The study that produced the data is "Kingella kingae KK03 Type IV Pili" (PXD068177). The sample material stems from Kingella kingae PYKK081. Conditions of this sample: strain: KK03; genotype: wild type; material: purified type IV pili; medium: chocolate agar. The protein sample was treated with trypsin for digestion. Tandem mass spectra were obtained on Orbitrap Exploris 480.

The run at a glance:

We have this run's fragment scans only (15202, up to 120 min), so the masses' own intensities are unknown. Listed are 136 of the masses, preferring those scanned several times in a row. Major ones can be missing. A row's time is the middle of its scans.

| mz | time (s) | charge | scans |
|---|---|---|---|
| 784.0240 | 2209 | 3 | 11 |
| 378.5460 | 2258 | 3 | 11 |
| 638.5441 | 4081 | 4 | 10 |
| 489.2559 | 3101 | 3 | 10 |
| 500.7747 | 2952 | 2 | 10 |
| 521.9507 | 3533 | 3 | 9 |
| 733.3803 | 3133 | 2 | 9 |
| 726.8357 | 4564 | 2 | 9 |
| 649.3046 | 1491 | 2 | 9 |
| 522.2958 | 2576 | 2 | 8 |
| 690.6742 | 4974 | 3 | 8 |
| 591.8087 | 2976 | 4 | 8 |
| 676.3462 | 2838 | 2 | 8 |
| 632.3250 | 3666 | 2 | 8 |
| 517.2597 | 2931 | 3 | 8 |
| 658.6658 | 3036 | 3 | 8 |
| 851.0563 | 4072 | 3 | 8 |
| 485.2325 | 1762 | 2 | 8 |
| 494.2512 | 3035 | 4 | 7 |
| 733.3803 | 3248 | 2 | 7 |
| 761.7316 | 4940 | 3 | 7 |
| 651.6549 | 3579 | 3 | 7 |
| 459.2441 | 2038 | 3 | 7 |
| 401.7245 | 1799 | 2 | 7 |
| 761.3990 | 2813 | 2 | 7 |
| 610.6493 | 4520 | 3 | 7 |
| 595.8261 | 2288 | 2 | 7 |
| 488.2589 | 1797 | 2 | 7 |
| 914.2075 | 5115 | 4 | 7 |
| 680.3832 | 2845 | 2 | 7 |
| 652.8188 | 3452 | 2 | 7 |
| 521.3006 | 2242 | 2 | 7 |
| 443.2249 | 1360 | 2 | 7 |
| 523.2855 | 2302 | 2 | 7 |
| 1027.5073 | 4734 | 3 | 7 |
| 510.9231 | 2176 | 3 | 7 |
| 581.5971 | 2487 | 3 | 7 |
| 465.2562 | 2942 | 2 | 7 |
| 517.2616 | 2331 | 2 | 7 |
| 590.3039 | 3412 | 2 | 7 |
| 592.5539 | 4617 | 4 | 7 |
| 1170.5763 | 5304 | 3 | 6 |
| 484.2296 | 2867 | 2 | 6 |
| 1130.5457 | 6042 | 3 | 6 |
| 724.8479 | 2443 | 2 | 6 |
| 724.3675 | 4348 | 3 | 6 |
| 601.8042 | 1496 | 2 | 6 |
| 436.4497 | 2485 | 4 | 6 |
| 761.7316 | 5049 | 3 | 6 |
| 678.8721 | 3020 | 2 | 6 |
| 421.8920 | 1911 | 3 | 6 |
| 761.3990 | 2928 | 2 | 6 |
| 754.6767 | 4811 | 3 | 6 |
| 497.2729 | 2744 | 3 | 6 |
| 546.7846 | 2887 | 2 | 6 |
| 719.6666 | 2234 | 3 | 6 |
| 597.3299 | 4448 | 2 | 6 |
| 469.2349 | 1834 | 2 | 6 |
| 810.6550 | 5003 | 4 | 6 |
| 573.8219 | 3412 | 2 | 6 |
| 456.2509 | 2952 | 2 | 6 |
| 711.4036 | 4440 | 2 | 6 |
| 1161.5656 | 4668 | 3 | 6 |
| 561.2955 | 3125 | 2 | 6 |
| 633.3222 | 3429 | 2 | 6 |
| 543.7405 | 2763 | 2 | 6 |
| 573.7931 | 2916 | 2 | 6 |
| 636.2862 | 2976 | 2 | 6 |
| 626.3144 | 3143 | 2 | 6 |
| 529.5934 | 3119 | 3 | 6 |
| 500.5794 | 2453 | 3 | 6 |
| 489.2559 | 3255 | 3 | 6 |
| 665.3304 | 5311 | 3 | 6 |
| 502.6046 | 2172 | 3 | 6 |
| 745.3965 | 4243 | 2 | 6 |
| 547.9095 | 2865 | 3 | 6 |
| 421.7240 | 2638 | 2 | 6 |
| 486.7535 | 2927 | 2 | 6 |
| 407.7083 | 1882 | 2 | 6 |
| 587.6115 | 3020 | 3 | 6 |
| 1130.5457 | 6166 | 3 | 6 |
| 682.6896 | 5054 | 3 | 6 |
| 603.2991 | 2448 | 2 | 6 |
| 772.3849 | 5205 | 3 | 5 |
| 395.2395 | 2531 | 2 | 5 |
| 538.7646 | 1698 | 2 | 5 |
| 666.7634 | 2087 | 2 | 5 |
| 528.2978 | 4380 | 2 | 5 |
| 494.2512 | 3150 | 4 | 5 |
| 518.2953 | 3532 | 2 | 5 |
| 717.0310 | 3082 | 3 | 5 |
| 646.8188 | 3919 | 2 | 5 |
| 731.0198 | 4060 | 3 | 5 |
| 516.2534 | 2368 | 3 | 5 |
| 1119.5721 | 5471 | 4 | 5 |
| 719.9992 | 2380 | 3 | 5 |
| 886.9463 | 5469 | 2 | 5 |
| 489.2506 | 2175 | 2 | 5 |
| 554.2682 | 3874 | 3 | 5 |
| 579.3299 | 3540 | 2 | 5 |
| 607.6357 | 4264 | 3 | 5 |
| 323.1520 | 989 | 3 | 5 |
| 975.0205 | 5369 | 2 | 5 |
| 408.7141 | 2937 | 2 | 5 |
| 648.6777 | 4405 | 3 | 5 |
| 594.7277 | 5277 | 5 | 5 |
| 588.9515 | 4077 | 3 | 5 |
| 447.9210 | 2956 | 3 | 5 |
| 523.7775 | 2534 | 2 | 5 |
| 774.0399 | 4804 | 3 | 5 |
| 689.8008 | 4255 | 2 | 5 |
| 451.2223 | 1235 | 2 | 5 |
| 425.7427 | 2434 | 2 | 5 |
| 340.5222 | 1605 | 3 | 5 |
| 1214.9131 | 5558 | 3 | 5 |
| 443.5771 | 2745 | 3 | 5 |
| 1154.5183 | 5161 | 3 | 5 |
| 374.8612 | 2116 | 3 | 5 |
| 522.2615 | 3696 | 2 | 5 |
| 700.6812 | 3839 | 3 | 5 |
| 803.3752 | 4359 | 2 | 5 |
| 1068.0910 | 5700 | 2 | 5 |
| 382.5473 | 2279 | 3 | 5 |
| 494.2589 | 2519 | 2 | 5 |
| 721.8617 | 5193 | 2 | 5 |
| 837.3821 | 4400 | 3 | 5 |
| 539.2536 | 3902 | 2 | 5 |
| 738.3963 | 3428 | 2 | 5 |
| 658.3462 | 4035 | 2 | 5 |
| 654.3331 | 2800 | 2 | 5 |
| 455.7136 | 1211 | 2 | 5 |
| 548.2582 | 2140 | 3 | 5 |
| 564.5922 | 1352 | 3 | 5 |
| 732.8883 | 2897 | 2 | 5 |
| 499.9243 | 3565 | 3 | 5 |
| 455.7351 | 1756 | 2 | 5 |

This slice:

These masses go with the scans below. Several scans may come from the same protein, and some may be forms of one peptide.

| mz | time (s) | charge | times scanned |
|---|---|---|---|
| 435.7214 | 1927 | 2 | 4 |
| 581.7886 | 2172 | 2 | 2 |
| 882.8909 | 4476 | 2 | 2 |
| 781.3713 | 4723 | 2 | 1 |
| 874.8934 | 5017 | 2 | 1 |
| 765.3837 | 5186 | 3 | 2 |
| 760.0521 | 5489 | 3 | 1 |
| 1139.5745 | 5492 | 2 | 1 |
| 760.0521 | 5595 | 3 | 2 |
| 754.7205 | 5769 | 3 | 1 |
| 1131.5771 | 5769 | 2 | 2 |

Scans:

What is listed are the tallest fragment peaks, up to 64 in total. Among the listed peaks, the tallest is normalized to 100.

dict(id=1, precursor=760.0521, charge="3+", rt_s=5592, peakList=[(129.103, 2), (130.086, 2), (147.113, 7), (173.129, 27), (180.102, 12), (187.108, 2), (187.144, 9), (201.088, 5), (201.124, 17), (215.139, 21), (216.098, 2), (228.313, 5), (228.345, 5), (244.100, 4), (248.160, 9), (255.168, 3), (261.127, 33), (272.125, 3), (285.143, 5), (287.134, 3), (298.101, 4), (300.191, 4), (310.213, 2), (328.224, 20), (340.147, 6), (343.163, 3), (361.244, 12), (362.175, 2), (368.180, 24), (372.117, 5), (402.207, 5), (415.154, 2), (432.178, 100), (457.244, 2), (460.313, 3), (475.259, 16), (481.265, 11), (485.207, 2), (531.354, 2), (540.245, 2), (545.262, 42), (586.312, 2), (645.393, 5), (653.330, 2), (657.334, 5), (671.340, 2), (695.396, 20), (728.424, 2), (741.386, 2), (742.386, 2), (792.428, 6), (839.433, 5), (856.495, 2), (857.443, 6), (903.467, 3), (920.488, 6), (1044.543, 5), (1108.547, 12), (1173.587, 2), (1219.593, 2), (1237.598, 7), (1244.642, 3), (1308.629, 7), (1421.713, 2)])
Candidate sequences:
  SIVSQAAEALAEGMQM[+15.9949]NAVLTK, very strong
Protein: Tfp pilus assembly protein PilV (NCTC10529_01294, A0AAX2J533)
Fragment matches:
* 129.103 = y1-H2O
* 130.086 = y1-NH3
* 147.113 = y1
* 173.129 = a2
* 201.124 = b2
* 248.160 = y2
* 272.125 = internal-AAE
* 287.134 = internal-SQA
* 300.191 = b3
* 343.163 = internal-AAEA
* 361.244 = y3
* 460.313 = y4
* 531.354 = y5
* 645.393 = y6
* 792.428 = y7
* 839.433 = b9-H2O
* 857.443 = b9
* 903.467 = y8-NH3
* 920.488 = y8
* 1108.547 = y10
* 1173.587 = y11-CH4SO
* 1237.598 = y11
* 1308.629 = y12
* 1421.713 = y13

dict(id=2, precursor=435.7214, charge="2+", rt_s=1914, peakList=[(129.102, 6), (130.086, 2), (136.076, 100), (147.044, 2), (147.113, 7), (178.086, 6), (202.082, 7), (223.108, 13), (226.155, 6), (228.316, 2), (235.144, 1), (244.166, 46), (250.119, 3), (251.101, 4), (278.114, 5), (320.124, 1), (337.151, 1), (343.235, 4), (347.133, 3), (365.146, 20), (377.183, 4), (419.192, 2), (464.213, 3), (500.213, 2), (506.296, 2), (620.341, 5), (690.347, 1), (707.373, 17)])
Candidate sequences:
  YSNYVPK, very strong
Protein: Tfp pilus assembly protein PilV (NCTC10529_01294, A0AAX2J533)
Fragment matches:
* 129.102 = y1-H2O
* 130.086 = y1-NH3
* 136.076 = Y immonium
* 147.113 = y1
* 202.082 = internal-SN
* 223.108 = a2
* 226.155 = y2-H2O
* 244.166 = y2
* 250.119 = internal-NY-CO
* 251.101 = b2
* 278.114 = internal-NY
* 337.151 = a3
* 343.235 = y3
* 347.133 = b3-H2O
* 365.146 = b3
* 377.183 = internal-NYV
* 464.213 = internal-SNYV
* 506.296 = y4
* 620.341 = y5
* 690.347 = y6-NH3
* 707.373 = y6

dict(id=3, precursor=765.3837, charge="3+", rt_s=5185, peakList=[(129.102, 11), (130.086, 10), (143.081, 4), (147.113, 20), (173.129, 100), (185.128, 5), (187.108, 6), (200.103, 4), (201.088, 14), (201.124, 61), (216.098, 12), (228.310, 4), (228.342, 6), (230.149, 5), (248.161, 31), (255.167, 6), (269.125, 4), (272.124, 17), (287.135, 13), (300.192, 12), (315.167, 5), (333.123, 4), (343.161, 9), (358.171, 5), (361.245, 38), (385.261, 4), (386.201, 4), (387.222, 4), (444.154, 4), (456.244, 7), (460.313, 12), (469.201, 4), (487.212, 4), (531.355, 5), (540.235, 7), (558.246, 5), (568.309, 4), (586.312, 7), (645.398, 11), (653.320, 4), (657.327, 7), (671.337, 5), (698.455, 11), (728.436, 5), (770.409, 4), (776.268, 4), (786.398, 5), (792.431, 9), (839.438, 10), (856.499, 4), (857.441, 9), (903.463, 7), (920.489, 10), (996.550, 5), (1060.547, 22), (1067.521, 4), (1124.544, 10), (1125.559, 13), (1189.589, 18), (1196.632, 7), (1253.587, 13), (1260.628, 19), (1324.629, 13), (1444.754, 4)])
Against scan 1, the neutral mass is about 15.99 Da heavier. Shared peaks include that scan's y1, y2, y3, y4, y5, y6, y7 and y8. Moved by the same mass: scan 1's y10 to 1124.544, y11 to 1253.587, y12 to 1324.629.
Candidate sequences:
  SIVSQAAEALAEGM[+15.9949]QM[+15.9949]NAVLTK, very strong
Protein: Tfp pilus assembly protein PilV (NCTC10529_01294, A0AAX2J533)
Fragment matches:
* 129.102 = y1-H2O
* 130.086 = y1-NH3
* 143.081 = internal-AA
* 147.113 = y1
* 173.129 = a2
* 185.128 = internal-AL
* 187.108 = internal-VS
* 200.103 = internal-QA
* 201.088 = internal-AE
* 201.124 = b2
* 216.098 = internal-SQ
* 230.149 = y2-H2O
* 248.161 = y2
* 269.125 = internal-SQA-H2O
* 272.124 = internal-AAE
* 287.135 = internal-SQA
* 300.192 = b3
* 315.167 = internal-VSQ
* 333.123 = internal-GM[+15.9949]Q
* 343.161 = internal-AAEA
* 358.171 = internal-SQAA
* 361.245 = y3
* 386.201 = internal-VSQA
* 387.222 = b4
* 460.313 = y4
* 531.355 = y5
* 568.309 = b6-H2O
* 645.398 = y6
* 786.398 = b8
* 792.431 = y7
* 857.441 = b9
* 903.463 = y8-NH3
* 920.489 = y8
* 1060.547 = y10-CH4SO
* 1067.521 = y9
* 1124.544 = y10
* 1189.589 = y11-CH4SO
* 1253.587 = y11
* 1260.628 = y12-CH4SO
* 1324.629 = y12
* 1444.754 = y14-CH4SO

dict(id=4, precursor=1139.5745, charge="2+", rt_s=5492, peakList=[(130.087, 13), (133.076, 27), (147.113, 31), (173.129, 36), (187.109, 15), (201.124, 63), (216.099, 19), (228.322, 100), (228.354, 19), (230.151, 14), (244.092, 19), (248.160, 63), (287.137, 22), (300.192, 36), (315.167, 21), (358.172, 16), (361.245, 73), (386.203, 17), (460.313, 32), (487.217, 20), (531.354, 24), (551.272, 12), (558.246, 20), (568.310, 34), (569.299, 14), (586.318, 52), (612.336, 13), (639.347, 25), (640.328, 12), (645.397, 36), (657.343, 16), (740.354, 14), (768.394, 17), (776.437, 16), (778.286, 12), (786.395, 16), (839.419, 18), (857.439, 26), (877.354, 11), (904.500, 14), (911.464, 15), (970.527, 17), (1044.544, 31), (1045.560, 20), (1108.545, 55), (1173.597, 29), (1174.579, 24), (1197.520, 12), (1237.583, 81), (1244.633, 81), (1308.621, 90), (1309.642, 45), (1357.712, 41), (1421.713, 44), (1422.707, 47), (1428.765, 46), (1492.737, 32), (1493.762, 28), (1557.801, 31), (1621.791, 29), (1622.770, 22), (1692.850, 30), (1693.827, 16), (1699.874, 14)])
Same neutral mass as scan 1, at another charge, but 2 min earlier. A modification may sit on another residue here, which would move the fragments between the two sites. Recurring here: that scan's y3, y4, y5, y6, y10, y11, y12 and y13.
Candidate sequences:
  SIVSQAAEALAEGM[+15.9949]QMNAVLTK, very strong
Protein: Tfp pilus assembly protein PilV (NCTC10529_01294, A0AAX2J533)
Fragment matches:
* 130.087 = y1-NH3
* 147.113 = y1
* 173.129 = a2
* 187.109 = internal-VS
* 201.124 = b2
* 216.099 = internal-SQ
* 230.151 = y2-H2O
* 248.160 = y2
* 287.137 = internal-SQA
* 300.192 = b3
* 315.167 = internal-VSQ
* 358.172 = internal-SQAA
* 361.245 = y3
* 386.203 = internal-VSQA
* 460.313 = y4
* 531.354 = y5
* 568.310 = b6-H2O
* 569.299 = b6-NH3
* 586.318 = b6
* 639.347 = b7-H2O
* 640.328 = b7-NH3
* 645.397 = y6
* 768.394 = b8-H2O
* 776.437 = y7
* 786.395 = b8
* 839.419 = b9-H2O
* 857.439 = b9
* 904.500 = y8
* 970.527 = b10
* 1108.545 = y10
* 1173.597 = y11-CH4SO
* 1237.583 = y11
* 1244.633 = y12-CH4SO
* 1308.621 = y12
* 1357.712 = y13-CH4SO
* 1421.713 = y13
* 1422.707 = y13 isotope
* 1492.737 = y14
* 1557.801 = y15-CH4SO
* 1621.791 = y15
* 1692.850 = y16
* 1699.874 = y17-CH4SO

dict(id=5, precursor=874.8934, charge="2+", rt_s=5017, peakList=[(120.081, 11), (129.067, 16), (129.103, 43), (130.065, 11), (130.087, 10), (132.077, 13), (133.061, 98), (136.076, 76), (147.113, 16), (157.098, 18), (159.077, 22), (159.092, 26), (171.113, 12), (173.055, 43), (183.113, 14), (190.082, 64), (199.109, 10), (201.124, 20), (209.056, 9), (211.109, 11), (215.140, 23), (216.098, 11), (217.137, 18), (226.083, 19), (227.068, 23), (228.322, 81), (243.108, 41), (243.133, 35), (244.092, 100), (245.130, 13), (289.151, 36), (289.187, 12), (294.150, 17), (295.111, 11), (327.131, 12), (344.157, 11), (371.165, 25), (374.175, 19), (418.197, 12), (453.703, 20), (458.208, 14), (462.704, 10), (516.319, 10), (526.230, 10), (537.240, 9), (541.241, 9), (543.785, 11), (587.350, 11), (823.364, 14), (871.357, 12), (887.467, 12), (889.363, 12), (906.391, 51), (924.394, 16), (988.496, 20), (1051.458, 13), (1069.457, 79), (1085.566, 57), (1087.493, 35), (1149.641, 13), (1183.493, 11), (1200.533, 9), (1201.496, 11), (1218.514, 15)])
Candidate sequences:
  NQQSTTYTYMLEVGN, very strong
Protein: Tfp pilus assembly protein PilV (NCTC10529_01294, A0AAX2J533)
Fragment matches:
* 129.103 = internal-VG-CO
* 133.061 = y1
* 136.076 = Y immonium
* 157.098 = internal-VG
* 173.055 = y2-NH3
* 190.082 = y2
* 215.140 = internal-LE-CO
* 216.098 = internal-QS
* 217.137 = internal-ML-CO
* 226.083 = b2-NH3
* 243.108 = b2
* 243.133 = internal-LE
* 245.130 = internal-ML
* 289.151 = y3
* 295.111 = internal-YM
* 344.157 = internal-QQS
* 371.165 = b3
* 374.175 = internal-MLE
* 418.197 = y4
* 458.208 = b4
* 537.240 = internal-YMLE
* 541.241 = b5-H2O
* 823.364 = b7
* 906.391 = b8-H2O
* 924.394 = b8
* 1069.457 = b9-H2O
* 1201.496 = b10-NH3
* 1218.514 = b10

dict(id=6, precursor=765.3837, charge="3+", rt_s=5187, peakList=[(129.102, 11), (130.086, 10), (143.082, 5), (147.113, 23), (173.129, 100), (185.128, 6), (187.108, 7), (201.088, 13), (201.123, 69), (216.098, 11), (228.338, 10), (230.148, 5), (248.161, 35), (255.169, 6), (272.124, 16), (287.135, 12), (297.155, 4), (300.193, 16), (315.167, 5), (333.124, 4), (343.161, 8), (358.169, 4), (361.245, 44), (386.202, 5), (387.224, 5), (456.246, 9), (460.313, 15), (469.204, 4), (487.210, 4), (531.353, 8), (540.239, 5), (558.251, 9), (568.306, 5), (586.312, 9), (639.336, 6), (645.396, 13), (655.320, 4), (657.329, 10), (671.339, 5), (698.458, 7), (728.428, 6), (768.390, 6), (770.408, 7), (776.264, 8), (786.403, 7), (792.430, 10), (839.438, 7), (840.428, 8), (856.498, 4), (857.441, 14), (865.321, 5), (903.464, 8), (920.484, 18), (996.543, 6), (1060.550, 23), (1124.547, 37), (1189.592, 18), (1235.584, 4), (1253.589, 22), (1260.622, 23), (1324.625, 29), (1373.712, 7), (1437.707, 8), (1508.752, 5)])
The same precursor as scan 3 and at about the same time. Recurring here: scan 3's y4, y5, y6, y7, y8, y10, y11 and y12.
Candidate sequences:
  SIVSQAAEALAEGM[+15.9949]QM[+15.9949]NAVLTK, very strong
Protein: Tfp pilus assembly protein PilV (NCTC10529_01294, A0AAX2J533)
Fragment matches:
* 129.102 = y1-H2O
* 130.086 = y1-NH3
* 143.082 = internal-AA
* 147.113 = y1
* 173.129 = a2
* 185.128 = internal-AL
* 187.108 = internal-VS
* 201.088 = internal-AE
* 201.123 = b2
* 216.098 = internal-SQ
* 230.148 = y2-H2O
* 248.161 = y2
* 272.124 = internal-AAE
* 287.135 = internal-SQA
* 297.155 = internal-VSQ-H2O
* 300.193 = b3
* 315.167 = internal-VSQ
* 333.124 = internal-GM[+15.9949]Q
* 343.161 = internal-AAEA
* 361.245 = y3
* 386.202 = internal-VSQA
* 387.224 = b4
* 460.313 = y4
* 531.353 = y5
* 568.306 = b6-H2O
* 645.396 = y6
* 728.428 = y7-CH4SO
* 768.390 = b8-H2O
* 786.403 = b8
* 792.430 = y7
* 857.441 = b9
* 903.464 = y8-NH3
* 920.484 = y8
* 1060.550 = y10-CH4SO
* 1124.547 = y10
* 1189.592 = y11-CH4SO
* 1235.584 = y11-H2O
* 1253.589 = y11
* 1260.622 = y12-CH4SO
* 1324.625 = y12
* 1373.712 = y13-CH4SO
* 1437.707 = y13
* 1508.752 = y14

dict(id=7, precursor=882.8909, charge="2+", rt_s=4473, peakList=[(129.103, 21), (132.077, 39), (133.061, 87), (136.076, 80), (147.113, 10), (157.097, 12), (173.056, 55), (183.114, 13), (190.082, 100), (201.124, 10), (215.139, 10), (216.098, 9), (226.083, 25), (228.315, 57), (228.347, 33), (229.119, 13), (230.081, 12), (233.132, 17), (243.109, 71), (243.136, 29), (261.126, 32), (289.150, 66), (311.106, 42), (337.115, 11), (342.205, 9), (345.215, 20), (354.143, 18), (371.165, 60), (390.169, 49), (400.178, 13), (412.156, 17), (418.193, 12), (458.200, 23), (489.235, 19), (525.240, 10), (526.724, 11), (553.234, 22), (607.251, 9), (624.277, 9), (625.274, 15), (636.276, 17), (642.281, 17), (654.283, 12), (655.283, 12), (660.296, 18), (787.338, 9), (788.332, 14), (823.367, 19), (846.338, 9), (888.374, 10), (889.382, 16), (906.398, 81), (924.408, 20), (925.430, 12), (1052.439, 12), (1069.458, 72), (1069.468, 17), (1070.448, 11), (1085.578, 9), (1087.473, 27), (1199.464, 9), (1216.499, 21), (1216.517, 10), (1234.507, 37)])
Relative to scan 5, this peptide measures about 15.99 Da heavier. The peaks in common include that scan's b3, b4, b7, b8, y1, y2, y3 and y4. Shifted by that mass: that scan's b10 to 1234.507.
Candidate sequences:
  NQQSTTYTYM[+15.9949]LEVGN, very strong
Protein: Tfp pilus assembly protein PilV (NCTC10529_01294, A0AAX2J533)
Fragment matches:
* 129.103 = internal-VG-CO
* 133.061 = y1
* 136.076 = Y immonium
* 157.097 = internal-VG
* 173.056 = y2-NH3
* 190.082 = y2
* 201.124 = internal-EV-CO
* 215.139 = internal-LE-CO
* 216.098 = internal-QS
* 226.083 = b2-NH3
* 229.119 = internal-EV
* 233.132 = internal-M[+15.9949]L-CO
* 243.109 = b2
* 243.136 = internal-LE
* 261.126 = internal-M[+15.9949]L
* 289.150 = y3
* 311.106 = internal-YM[+15.9949]
* 342.205 = internal-LEV
* 354.143 = b3-NH3
* 371.165 = b3
* 390.169 = internal-M[+15.9949]LE
* 412.156 = internal-TYM[+15.9949]
* 418.193 = y4
* 458.200 = b4
* 525.240 = internal-TYM[+15.9949]L
* 553.234 = internal-YM[+15.9949]LE
* 642.281 = b6-H2O
* 660.296 = b6
* 823.367 = b7
* 906.398 = b8-H2O
* 924.408 = b8
* 1069.458 = b9-H2O
* 1070.448 = b9-NH3
* 1087.473 = b9
* 1216.499 = b10-H2O
* 1234.507 = b10

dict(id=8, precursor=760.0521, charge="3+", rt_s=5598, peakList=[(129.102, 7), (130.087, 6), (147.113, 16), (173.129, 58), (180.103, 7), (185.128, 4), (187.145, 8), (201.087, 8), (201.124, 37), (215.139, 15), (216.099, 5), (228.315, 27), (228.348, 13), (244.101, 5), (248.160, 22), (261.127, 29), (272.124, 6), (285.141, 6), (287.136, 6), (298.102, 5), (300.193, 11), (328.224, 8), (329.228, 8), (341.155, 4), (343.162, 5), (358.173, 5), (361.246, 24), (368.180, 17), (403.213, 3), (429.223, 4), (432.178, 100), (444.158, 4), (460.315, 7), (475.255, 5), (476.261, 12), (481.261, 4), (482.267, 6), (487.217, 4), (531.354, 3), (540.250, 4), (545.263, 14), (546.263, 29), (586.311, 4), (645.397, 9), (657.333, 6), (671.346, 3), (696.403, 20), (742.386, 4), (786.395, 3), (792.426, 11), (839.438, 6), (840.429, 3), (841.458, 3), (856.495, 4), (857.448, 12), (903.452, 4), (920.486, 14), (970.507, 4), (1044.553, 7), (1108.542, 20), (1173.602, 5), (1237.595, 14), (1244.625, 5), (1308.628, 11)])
Same precursor as scan 1 and at about the same time. Shared peaks include scan 1's y4, y5, y6, y7, y8, y10, y11 and y12.
Candidate sequences:
  SIVSQAAEALAEGMQM[+15.9949]NAVLTK, very strong
Protein: Tfp pilus assembly protein PilV (NCTC10529_01294, A0AAX2J533)
Fragment matches:
* 129.102 = y1-H2O
* 130.087 = y1-NH3
* 147.113 = y1
* 173.129 = a2
* 185.128 = internal-AL
* 187.145 = internal-LT-CO
* 201.087 = internal-AE
* 201.124 = b2
* 215.139 = internal-LT
* 216.099 = internal-SQ
* 248.160 = y2
* 272.124 = internal-AAE
* 287.136 = internal-SQA
* 300.193 = b3
* 343.162 = internal-AAEA
* 358.173 = internal-SQAA
* 361.246 = y3
* 460.315 = y4
* 531.354 = y5
* 546.263 = y10-NH3 2+
* 586.311 = b6
* 645.397 = y6
* 786.395 = b8
* 792.426 = y7
* 839.438 = b9-H2O
* 857.448 = b9
* 903.452 = y8-NH3
* 920.486 = y8
* 970.507 = b10
* 1044.553 = y10-CH4SO
* 1108.542 = y10
* 1237.595 = y11
* 1244.625 = y12-CH4SO
* 1308.628 = y12

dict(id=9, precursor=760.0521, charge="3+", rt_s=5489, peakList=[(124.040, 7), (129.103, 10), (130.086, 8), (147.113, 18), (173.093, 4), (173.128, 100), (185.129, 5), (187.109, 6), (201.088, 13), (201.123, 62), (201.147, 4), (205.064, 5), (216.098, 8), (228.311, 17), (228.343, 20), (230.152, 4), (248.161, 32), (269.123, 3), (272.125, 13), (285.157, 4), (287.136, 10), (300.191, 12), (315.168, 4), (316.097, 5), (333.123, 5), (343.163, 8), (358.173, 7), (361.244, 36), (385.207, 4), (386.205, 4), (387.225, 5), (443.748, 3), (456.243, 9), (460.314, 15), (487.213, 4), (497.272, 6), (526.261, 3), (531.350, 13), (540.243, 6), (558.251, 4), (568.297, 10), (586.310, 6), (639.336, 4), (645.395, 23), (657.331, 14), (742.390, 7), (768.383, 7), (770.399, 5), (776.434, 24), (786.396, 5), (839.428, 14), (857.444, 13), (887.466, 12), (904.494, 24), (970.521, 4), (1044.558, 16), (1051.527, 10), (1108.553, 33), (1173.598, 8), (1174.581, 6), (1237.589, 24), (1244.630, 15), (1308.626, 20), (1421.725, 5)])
Same precursor as scan 1, but 2 min earlier. A modification may sit on another residue here, which would move the fragments between the two sites. Recurring here: that scan's y3, y4, y5, y6, y10, y11, y12 and y13.
Candidate sequences:
  SIVSQAAEALAEGM[+15.9949]QMNAVLTK, very strong
Protein: Tfp pilus assembly protein PilV (NCTC10529_01294, A0AAX2J533)
Fragment matches:
* 129.103 = y1-H2O
* 130.086 = y1-NH3
* 147.113 = y1
* 173.093 = internal-AE-CO
* 173.128 = a2
* 185.129 = internal-AL
* 187.109 = internal-VS
* 201.088 = internal-AE
* 201.123 = b2
* 205.064 = internal-GM[+15.9949]
* 216.098 = internal-SQ
* 230.152 = y2-H2O
* 248.161 = y2
* 269.123 = internal-SQA-H2O
* 272.125 = internal-AAE
* 285.157 = internal-NAV
* 287.136 = internal-SQA
* 300.191 = b3
* 315.168 = internal-VSQ
* 333.123 = internal-GM[+15.9949]Q
* 343.163 = internal-AAEA
* 358.173 = internal-SQAA
* 361.244 = y3
* 385.207 = internal-AEAL
* 386.205 = internal-VSQA
* 387.225 = b4
* 443.748 = y8-H2O 2+
* 460.314 = y4
* 497.272 = b5-H2O
* 526.261 = y9 2+
* 531.350 = y5
* 645.395 = y6
* 768.383 = b8-H2O
* 776.434 = y7
* 786.396 = b8
* 839.428 = b9-H2O
* 857.444 = b9
* 887.466 = y8-NH3
* 904.494 = y8
* 970.521 = b10
* 1051.527 = y9
* 1108.553 = y10
* 1173.598 = y11-CH4SO
* 1237.589 = y11
* 1244.630 = y12-CH4SO
* 1308.626 = y12
* 1421.725 = y13

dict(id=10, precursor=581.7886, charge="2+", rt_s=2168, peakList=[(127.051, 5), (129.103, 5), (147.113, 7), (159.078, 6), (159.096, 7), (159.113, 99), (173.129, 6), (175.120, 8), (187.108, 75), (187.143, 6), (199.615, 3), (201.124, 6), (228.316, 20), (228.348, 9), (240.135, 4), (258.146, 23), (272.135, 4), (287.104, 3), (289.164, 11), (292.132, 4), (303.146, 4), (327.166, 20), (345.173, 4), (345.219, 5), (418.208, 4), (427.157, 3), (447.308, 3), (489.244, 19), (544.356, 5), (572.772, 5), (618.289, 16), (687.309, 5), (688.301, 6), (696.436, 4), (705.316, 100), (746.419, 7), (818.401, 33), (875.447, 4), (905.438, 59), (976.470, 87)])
Candidate sequences:
  SVASISEAENR, very strong
Protein: Tfp pilus assembly protein PilV (NCTC10529_01294, A0AAX2J533)
Fragment matches:
* 159.078 = internal-AS
* 159.113 = a2
* 173.129 = internal-SI-CO
* 175.120 = y1
* 187.108 = b2
* 201.124 = internal-SI
* 240.135 = b3-H2O
* 258.146 = b3
* 272.135 = y2-NH3
* 289.164 = y2
* 327.166 = b4-H2O
* 345.173 = b4
* 418.208 = y3
* 489.244 = y4
* 618.289 = y5
* 687.309 = y6-H2O
* 688.301 = y6-NH3
* 705.316 = y6
* 818.401 = y7
* 905.438 = y8
* 976.470 = y9

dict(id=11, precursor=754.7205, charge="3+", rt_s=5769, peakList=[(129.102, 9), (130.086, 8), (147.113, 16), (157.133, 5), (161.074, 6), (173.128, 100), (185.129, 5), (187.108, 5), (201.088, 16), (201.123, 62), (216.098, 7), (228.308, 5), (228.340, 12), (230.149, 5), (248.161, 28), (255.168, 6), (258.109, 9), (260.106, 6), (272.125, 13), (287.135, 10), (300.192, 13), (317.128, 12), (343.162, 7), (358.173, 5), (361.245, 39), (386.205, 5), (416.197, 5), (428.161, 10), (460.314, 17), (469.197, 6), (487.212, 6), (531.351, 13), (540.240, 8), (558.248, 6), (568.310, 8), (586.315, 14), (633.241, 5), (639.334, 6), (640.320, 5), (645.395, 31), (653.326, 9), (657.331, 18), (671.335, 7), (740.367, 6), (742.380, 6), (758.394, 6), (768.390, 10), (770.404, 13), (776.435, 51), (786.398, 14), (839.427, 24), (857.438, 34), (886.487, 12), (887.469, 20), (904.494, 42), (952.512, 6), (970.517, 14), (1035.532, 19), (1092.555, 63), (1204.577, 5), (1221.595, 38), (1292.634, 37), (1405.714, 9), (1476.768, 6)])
Relative to scan 4, the neutral mass is about 15.99 Da lighter. Shared peaks include that scan's y1, y2, y3, y4, y5, y6, y7 and y8. Moved by the same mass: scan 4's y10 to 1092.555, y11 to 1221.595, y12 to 1292.634, y13 to 1405.714, y14 to 1476.768.
Candidate sequences:
  SIVSQAAEALAEGMQMNAVLTK, very strong
Protein: Tfp pilus assembly protein PilV (NCTC10529_01294, A0AAX2J533)
Fragment matches:
* 129.102 = y1-H2O
* 130.086 = y1-NH3
* 147.113 = y1
* 157.133 = internal-AL-CO
* 173.128 = a2
* 185.129 = internal-AL
* 187.108 = internal-VS
* 201.088 = internal-AE
* 201.123 = b2
* 216.098 = internal-SQ
* 230.149 = y2-H2O
* 248.161 = y2
* 258.109 = internal-AEG
* 260.106 = internal-MQ
* 272.125 = internal-AAE
* 287.135 = internal-SQA
* 300.192 = b3
* 317.128 = internal-GMQ
* 343.162 = internal-AAEA
* 358.173 = internal-SQAA
* 361.245 = y3
* 386.205 = internal-VSQA
* 416.197 = internal-MNAV
* 460.314 = y4
* 531.351 = y5
* 568.310 = b6-H2O
* 586.315 = b6
* 645.395 = y6
* 768.390 = b8-H2O
* 776.435 = y7
* 786.398 = b8
* 839.427 = b9-H2O
* 857.438 = b9
* 886.487 = y8-H2O
* 887.469 = y8-NH3
* 904.494 = y8
* 952.512 = b10-H2O
* 970.517 = b10
* 1035.532 = y9
* 1092.555 = y10
* 1204.577 = y11-NH3
* 1221.595 = y11
* 1292.634 = y12
* 1405.714 = y13
* 1476.768 = y14

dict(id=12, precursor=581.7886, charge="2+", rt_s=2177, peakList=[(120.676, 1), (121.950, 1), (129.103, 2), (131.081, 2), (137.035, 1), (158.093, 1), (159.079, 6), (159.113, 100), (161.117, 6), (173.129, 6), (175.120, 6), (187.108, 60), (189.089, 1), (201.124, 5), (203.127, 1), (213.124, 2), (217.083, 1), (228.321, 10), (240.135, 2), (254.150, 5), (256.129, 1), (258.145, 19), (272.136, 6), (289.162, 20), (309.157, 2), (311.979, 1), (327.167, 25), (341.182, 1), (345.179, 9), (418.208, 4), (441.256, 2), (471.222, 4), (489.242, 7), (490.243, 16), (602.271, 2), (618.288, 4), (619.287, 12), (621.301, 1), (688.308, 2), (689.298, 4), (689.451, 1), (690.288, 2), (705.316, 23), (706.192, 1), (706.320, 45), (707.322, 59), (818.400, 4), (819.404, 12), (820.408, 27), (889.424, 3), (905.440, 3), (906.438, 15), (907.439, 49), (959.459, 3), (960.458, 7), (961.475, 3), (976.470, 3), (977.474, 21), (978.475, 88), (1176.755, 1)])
Same precursor as scan 10 and at about the same time. Shared peaks include that scan's y2, y3, y4, y5, y6, y7, y8 and y9.
Candidate sequences:
  SVASISEAENR, very strong
Protein: Tfp pilus assembly protein PilV (NCTC10529_01294, A0AAX2J533)
Fragment matches:
* 158.093 = y1-NH3
* 159.113 = a2
* 173.129 = internal-SI-CO
* 175.120 = y1
* 187.108 = b2
* 189.089 = internal-SE-CO
* 201.124 = internal-SI
* 217.083 = internal-SE
* 240.135 = b3-H2O
* 258.145 = b3
* 272.136 = y2-NH3
* 289.162 = y2
* 327.167 = b4-H2O
* 345.179 = b4
* 418.208 = y3
* 489.242 = y4
* 618.288 = y5
* 705.316 = y6
* 818.400 = y7
* 905.440 = y8
* 959.459 = y9-NH3
* 976.470 = y9

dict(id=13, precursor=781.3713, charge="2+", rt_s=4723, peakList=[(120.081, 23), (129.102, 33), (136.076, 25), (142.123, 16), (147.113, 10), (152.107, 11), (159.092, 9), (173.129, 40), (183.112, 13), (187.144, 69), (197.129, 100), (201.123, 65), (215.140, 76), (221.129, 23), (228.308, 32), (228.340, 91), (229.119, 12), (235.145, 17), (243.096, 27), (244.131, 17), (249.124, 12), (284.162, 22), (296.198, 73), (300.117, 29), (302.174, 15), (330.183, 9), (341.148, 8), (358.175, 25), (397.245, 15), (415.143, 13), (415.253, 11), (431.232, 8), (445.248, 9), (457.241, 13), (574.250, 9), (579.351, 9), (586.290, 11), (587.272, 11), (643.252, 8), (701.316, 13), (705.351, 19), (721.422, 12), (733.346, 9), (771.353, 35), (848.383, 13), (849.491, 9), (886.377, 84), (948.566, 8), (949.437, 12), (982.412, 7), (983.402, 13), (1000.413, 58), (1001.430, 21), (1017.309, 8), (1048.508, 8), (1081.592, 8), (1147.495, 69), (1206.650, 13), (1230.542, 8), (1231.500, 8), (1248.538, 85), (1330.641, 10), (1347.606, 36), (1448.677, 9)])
Candidate sequences: unknown

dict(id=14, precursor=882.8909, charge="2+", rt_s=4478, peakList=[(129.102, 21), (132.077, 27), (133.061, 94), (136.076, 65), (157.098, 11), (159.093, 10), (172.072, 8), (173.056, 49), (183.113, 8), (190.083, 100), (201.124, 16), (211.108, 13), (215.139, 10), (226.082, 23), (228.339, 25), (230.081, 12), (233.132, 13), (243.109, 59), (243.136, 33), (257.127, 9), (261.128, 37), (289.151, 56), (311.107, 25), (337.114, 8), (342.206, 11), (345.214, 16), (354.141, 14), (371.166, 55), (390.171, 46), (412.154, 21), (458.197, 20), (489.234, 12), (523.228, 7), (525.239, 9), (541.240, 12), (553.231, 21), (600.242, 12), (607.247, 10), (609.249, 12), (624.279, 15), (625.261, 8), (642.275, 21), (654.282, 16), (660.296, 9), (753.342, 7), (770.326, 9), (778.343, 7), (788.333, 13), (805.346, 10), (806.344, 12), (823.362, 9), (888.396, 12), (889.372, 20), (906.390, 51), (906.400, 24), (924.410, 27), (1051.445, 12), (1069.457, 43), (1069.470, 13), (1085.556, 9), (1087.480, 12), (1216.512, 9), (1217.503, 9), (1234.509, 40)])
The same precursor as scan 7 and at about the same time. The peaks in common include scan 7's b6, b7, b8, b9, b10, y1, y2 and y3.
Candidate sequences:
  NQQSTTYTYM[+15.9949]LEVGN, very strong
Protein: Tfp pilus assembly protein PilV (NCTC10529_01294, A0AAX2J533)
Fragment matches:
* 129.102 = internal-VG-CO
* 133.061 = y1
* 136.076 = Y immonium
* 157.098 = internal-VG
* 172.072 = y2-H2O
* 173.056 = y2-NH3
* 190.083 = y2
* 215.139 = internal-LE-CO
* 226.082 = b2-NH3
* 233.132 = internal-M[+15.9949]L-CO
* 243.109 = b2
* 243.136 = internal-LE
* 257.127 = internal-QQ
* 261.128 = internal-M[+15.9949]L
* 289.151 = y3
* 311.107 = internal-YM[+15.9949]
* 342.206 = internal-LEV
* 354.141 = b3-NH3
* 371.166 = b3
* 390.171 = internal-M[+15.9949]LE
* 412.154 = internal-TYM[+15.9949]
* 458.197 = b4
* 525.239 = internal-TYM[+15.9949]L
* 541.240 = b5-H2O
* 553.231 = internal-YM[+15.9949]LE
* 660.296 = b6
* 805.346 = b7-H2O
* 823.362 = b7
* 906.390 = b8-H2O
* 924.410 = b8
* 1069.457 = b9-H2O
* 1087.480 = b9
* 1234.509 = b10

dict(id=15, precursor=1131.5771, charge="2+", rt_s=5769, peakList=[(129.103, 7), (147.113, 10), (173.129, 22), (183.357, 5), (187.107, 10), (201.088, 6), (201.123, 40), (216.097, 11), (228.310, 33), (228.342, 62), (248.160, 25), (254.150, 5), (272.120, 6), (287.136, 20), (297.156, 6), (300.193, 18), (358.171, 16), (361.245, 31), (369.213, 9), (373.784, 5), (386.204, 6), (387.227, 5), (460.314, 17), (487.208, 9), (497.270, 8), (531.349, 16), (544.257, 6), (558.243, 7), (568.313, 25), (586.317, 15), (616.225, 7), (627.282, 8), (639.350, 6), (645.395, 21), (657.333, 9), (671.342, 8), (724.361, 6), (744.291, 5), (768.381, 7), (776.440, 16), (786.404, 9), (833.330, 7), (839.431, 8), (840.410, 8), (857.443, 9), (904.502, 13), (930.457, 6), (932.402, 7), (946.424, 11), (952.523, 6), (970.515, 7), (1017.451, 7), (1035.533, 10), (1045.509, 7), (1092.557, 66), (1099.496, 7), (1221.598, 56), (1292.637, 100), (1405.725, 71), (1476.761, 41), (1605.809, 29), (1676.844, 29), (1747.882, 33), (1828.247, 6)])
The same neutral mass as scan 11, at another charge and at about the same time. Shared peaks include scan 11's y7, y8, y9, y10, y11, y12, y13 and y14.
Candidate sequences:
  SIVSQAAEALAEGMQMNAVLTK, very strong
Protein: Tfp pilus assembly protein PilV (NCTC10529_01294, A0AAX2J533)
Fragment matches:
* 129.103 = y1-H2O
* 147.113 = y1
* 173.129 = a2
* 187.107 = internal-VS
* 201.088 = internal-AE
* 201.123 = b2
* 216.097 = internal-SQ
* 248.160 = y2
* 287.136 = internal-SQA
* 300.193 = b3
* 358.171 = internal-SQAA
* 361.245 = y3
* 369.213 = b4-H2O
* 386.204 = internal-VSQA
* 387.227 = b4
* 460.314 = y4
* 497.270 = b5-H2O
* 531.349 = y5
* 568.313 = b6-H2O
* 586.317 = b6
* 639.350 = b7-H2O
* 645.395 = y6
* 768.381 = b8-H2O
* 776.440 = y7
* 786.404 = b8
* 839.431 = b9-H2O
* 840.410 = b9-NH3
* 857.443 = b9
* 904.502 = y8
* 952.523 = b10-H2O
* 970.515 = b10
* 1035.533 = y9
* 1092.557 = y10
* 1221.598 = y11
* 1292.637 = y12
* 1405.725 = y13
* 1476.761 = y14
* 1605.809 = y15
* 1676.844 = y16
* 1747.882 = y17

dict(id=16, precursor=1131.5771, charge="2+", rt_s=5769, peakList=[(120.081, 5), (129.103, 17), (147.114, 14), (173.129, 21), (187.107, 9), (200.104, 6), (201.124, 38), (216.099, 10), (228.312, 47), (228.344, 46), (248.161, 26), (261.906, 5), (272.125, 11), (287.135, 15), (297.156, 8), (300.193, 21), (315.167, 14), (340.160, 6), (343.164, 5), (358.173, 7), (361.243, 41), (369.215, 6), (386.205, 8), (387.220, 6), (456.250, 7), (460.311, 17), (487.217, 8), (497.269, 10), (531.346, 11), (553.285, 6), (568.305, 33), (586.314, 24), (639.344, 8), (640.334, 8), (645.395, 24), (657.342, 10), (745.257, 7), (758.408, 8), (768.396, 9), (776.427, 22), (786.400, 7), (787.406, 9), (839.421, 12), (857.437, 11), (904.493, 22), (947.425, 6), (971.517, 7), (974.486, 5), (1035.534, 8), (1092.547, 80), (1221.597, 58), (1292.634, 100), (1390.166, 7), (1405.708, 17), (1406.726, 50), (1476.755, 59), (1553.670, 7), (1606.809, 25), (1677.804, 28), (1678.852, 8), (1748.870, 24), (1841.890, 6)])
Same precursor as scan 15 and at about the same time. Recurring here: scan 15's y7, y8, y9, y10, y11, y12, y13 and y14.
Candidate sequences:
  SIVSQAAEALAEGMQMNAVLTK, very strong
Protein: Tfp pilus assembly protein PilV (NCTC10529_01294, A0AAX2J533)
Fragment matches:
* 129.103 = y1-H2O
* 147.114 = y1
* 173.129 = a2
* 187.107 = internal-VS
* 200.104 = internal-QA
* 201.124 = b2
* 216.099 = internal-SQ
* 248.161 = y2
* 272.125 = internal-AAE
* 287.135 = internal-SQA
* 297.156 = internal-VSQ-H2O
* 300.193 = b3
* 315.167 = internal-VSQ
* 358.173 = internal-SQAA
* 361.243 = y3
* 369.215 = b4-H2O
* 386.205 = internal-VSQA
* 387.220 = b4
* 460.311 = y4
* 497.269 = b5-H2O
* 531.346 = y5
* 568.305 = b6-H2O
* 586.314 = b6
* 639.344 = b7-H2O
* 640.334 = b7-NH3
* 645.395 = y6
* 758.408 = y7-H2O
* 768.396 = b8-H2O
* 776.427 = y7
* 786.400 = b8
* 839.421 = b9-H2O
* 857.437 = b9
* 904.493 = y8
* 1035.534 = y9
* 1092.547 = y10
* 1221.597 = y11
* 1292.634 = y12
* 1405.708 = y13
* 1476.755 = y14

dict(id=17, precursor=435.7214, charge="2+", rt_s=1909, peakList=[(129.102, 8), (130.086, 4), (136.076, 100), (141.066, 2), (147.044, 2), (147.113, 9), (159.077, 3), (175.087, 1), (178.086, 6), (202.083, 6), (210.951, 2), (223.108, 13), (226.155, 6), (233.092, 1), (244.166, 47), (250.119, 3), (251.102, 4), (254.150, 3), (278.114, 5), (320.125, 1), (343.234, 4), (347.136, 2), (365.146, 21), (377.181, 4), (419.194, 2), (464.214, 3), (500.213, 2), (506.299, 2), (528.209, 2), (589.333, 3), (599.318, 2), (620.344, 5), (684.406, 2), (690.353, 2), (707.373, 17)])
The same precursor as scan 2 and at about the same time. Recurring here: scan 2's b2, b3, y1, y2, y3, y4, y5 and y6.
Candidate sequences:
  YSNYVPK, very strong
Protein: Tfp pilus assembly protein PilV (NCTC10529_01294, A0AAX2J533)
Fragment matches:
* 129.102 = y1-H2O
* 130.086 = y1-NH3
* 136.076 = Y immonium
* 147.113 = y1
* 202.083 = internal-SN
* 223.108 = a2
* 226.155 = y2-H2O
* 233.092 = b2-H2O
* 244.166 = y2
* 250.119 = internal-NY-CO
* 251.102 = b2
* 278.114 = internal-NY
* 343.234 = y3
* 347.136 = b3-H2O
* 365.146 = b3
* 377.181 = internal-NYV
* 464.214 = internal-SNYV
* 500.213 = a4
* 506.299 = y4
* 528.209 = b4
* 620.344 = y5
* 690.353 = y6-NH3
* 707.373 = y6

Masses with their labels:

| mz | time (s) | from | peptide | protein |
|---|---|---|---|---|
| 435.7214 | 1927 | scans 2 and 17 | YSNYVPK | Tfp pilus assembly protein PilV (A0AAX2J533) |
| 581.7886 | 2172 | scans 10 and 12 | SVASISEAENR | Tfp pilus assembly protein PilV (A0AAX2J533) |
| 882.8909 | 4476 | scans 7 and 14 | NQQSTTYTYM[+15.9949]LEVGN | Tfp pilus assembly protein PilV (A0AAX2J533) |
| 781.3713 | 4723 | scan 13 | unknown | - |
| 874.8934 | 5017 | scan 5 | NQQSTTYTYMLEVGN | Tfp pilus assembly protein PilV (A0AAX2J533) |
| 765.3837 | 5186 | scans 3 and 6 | SIVSQAAEALAEGM[+15.9949]QM[+15.9949]NAVLTK | Tfp pilus assembly protein PilV (A0AAX2J533) |
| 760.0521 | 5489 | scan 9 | SIVSQAAEALAEGM[+15.9949]QMNAVLTK | Tfp pilus assembly protein PilV (A0AAX2J533) |
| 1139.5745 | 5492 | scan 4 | SIVSQAAEALAEGM[+15.9949]QMNAVLTK | Tfp pilus assembly protein PilV (A0AAX2J533) |
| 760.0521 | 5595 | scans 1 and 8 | SIVSQAAEALAEGMQM[+15.9949]NAVLTK | Tfp pilus assembly protein PilV (A0AAX2J533) |
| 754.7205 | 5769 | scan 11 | SIVSQAAEALAEGMQMNAVLTK | Tfp pilus assembly protein PilV (A0AAX2J533) |
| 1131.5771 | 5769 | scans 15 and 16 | SIVSQAAEALAEGMQMNAVLTK | Tfp pilus assembly protein PilV (A0AAX2J533) |

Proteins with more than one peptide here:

- Scans 1, 2, 3, 4, 5, 6, 7, 8, 9, 10, 11, 12, 14, 15, 16 and 17: 4 peptides of Tfp pilus assembly protein PilV (NCTC10529_01294, A0AAX2J533). These scans cover residues 42-74, 83-89 and 190-204 of its 204 residues.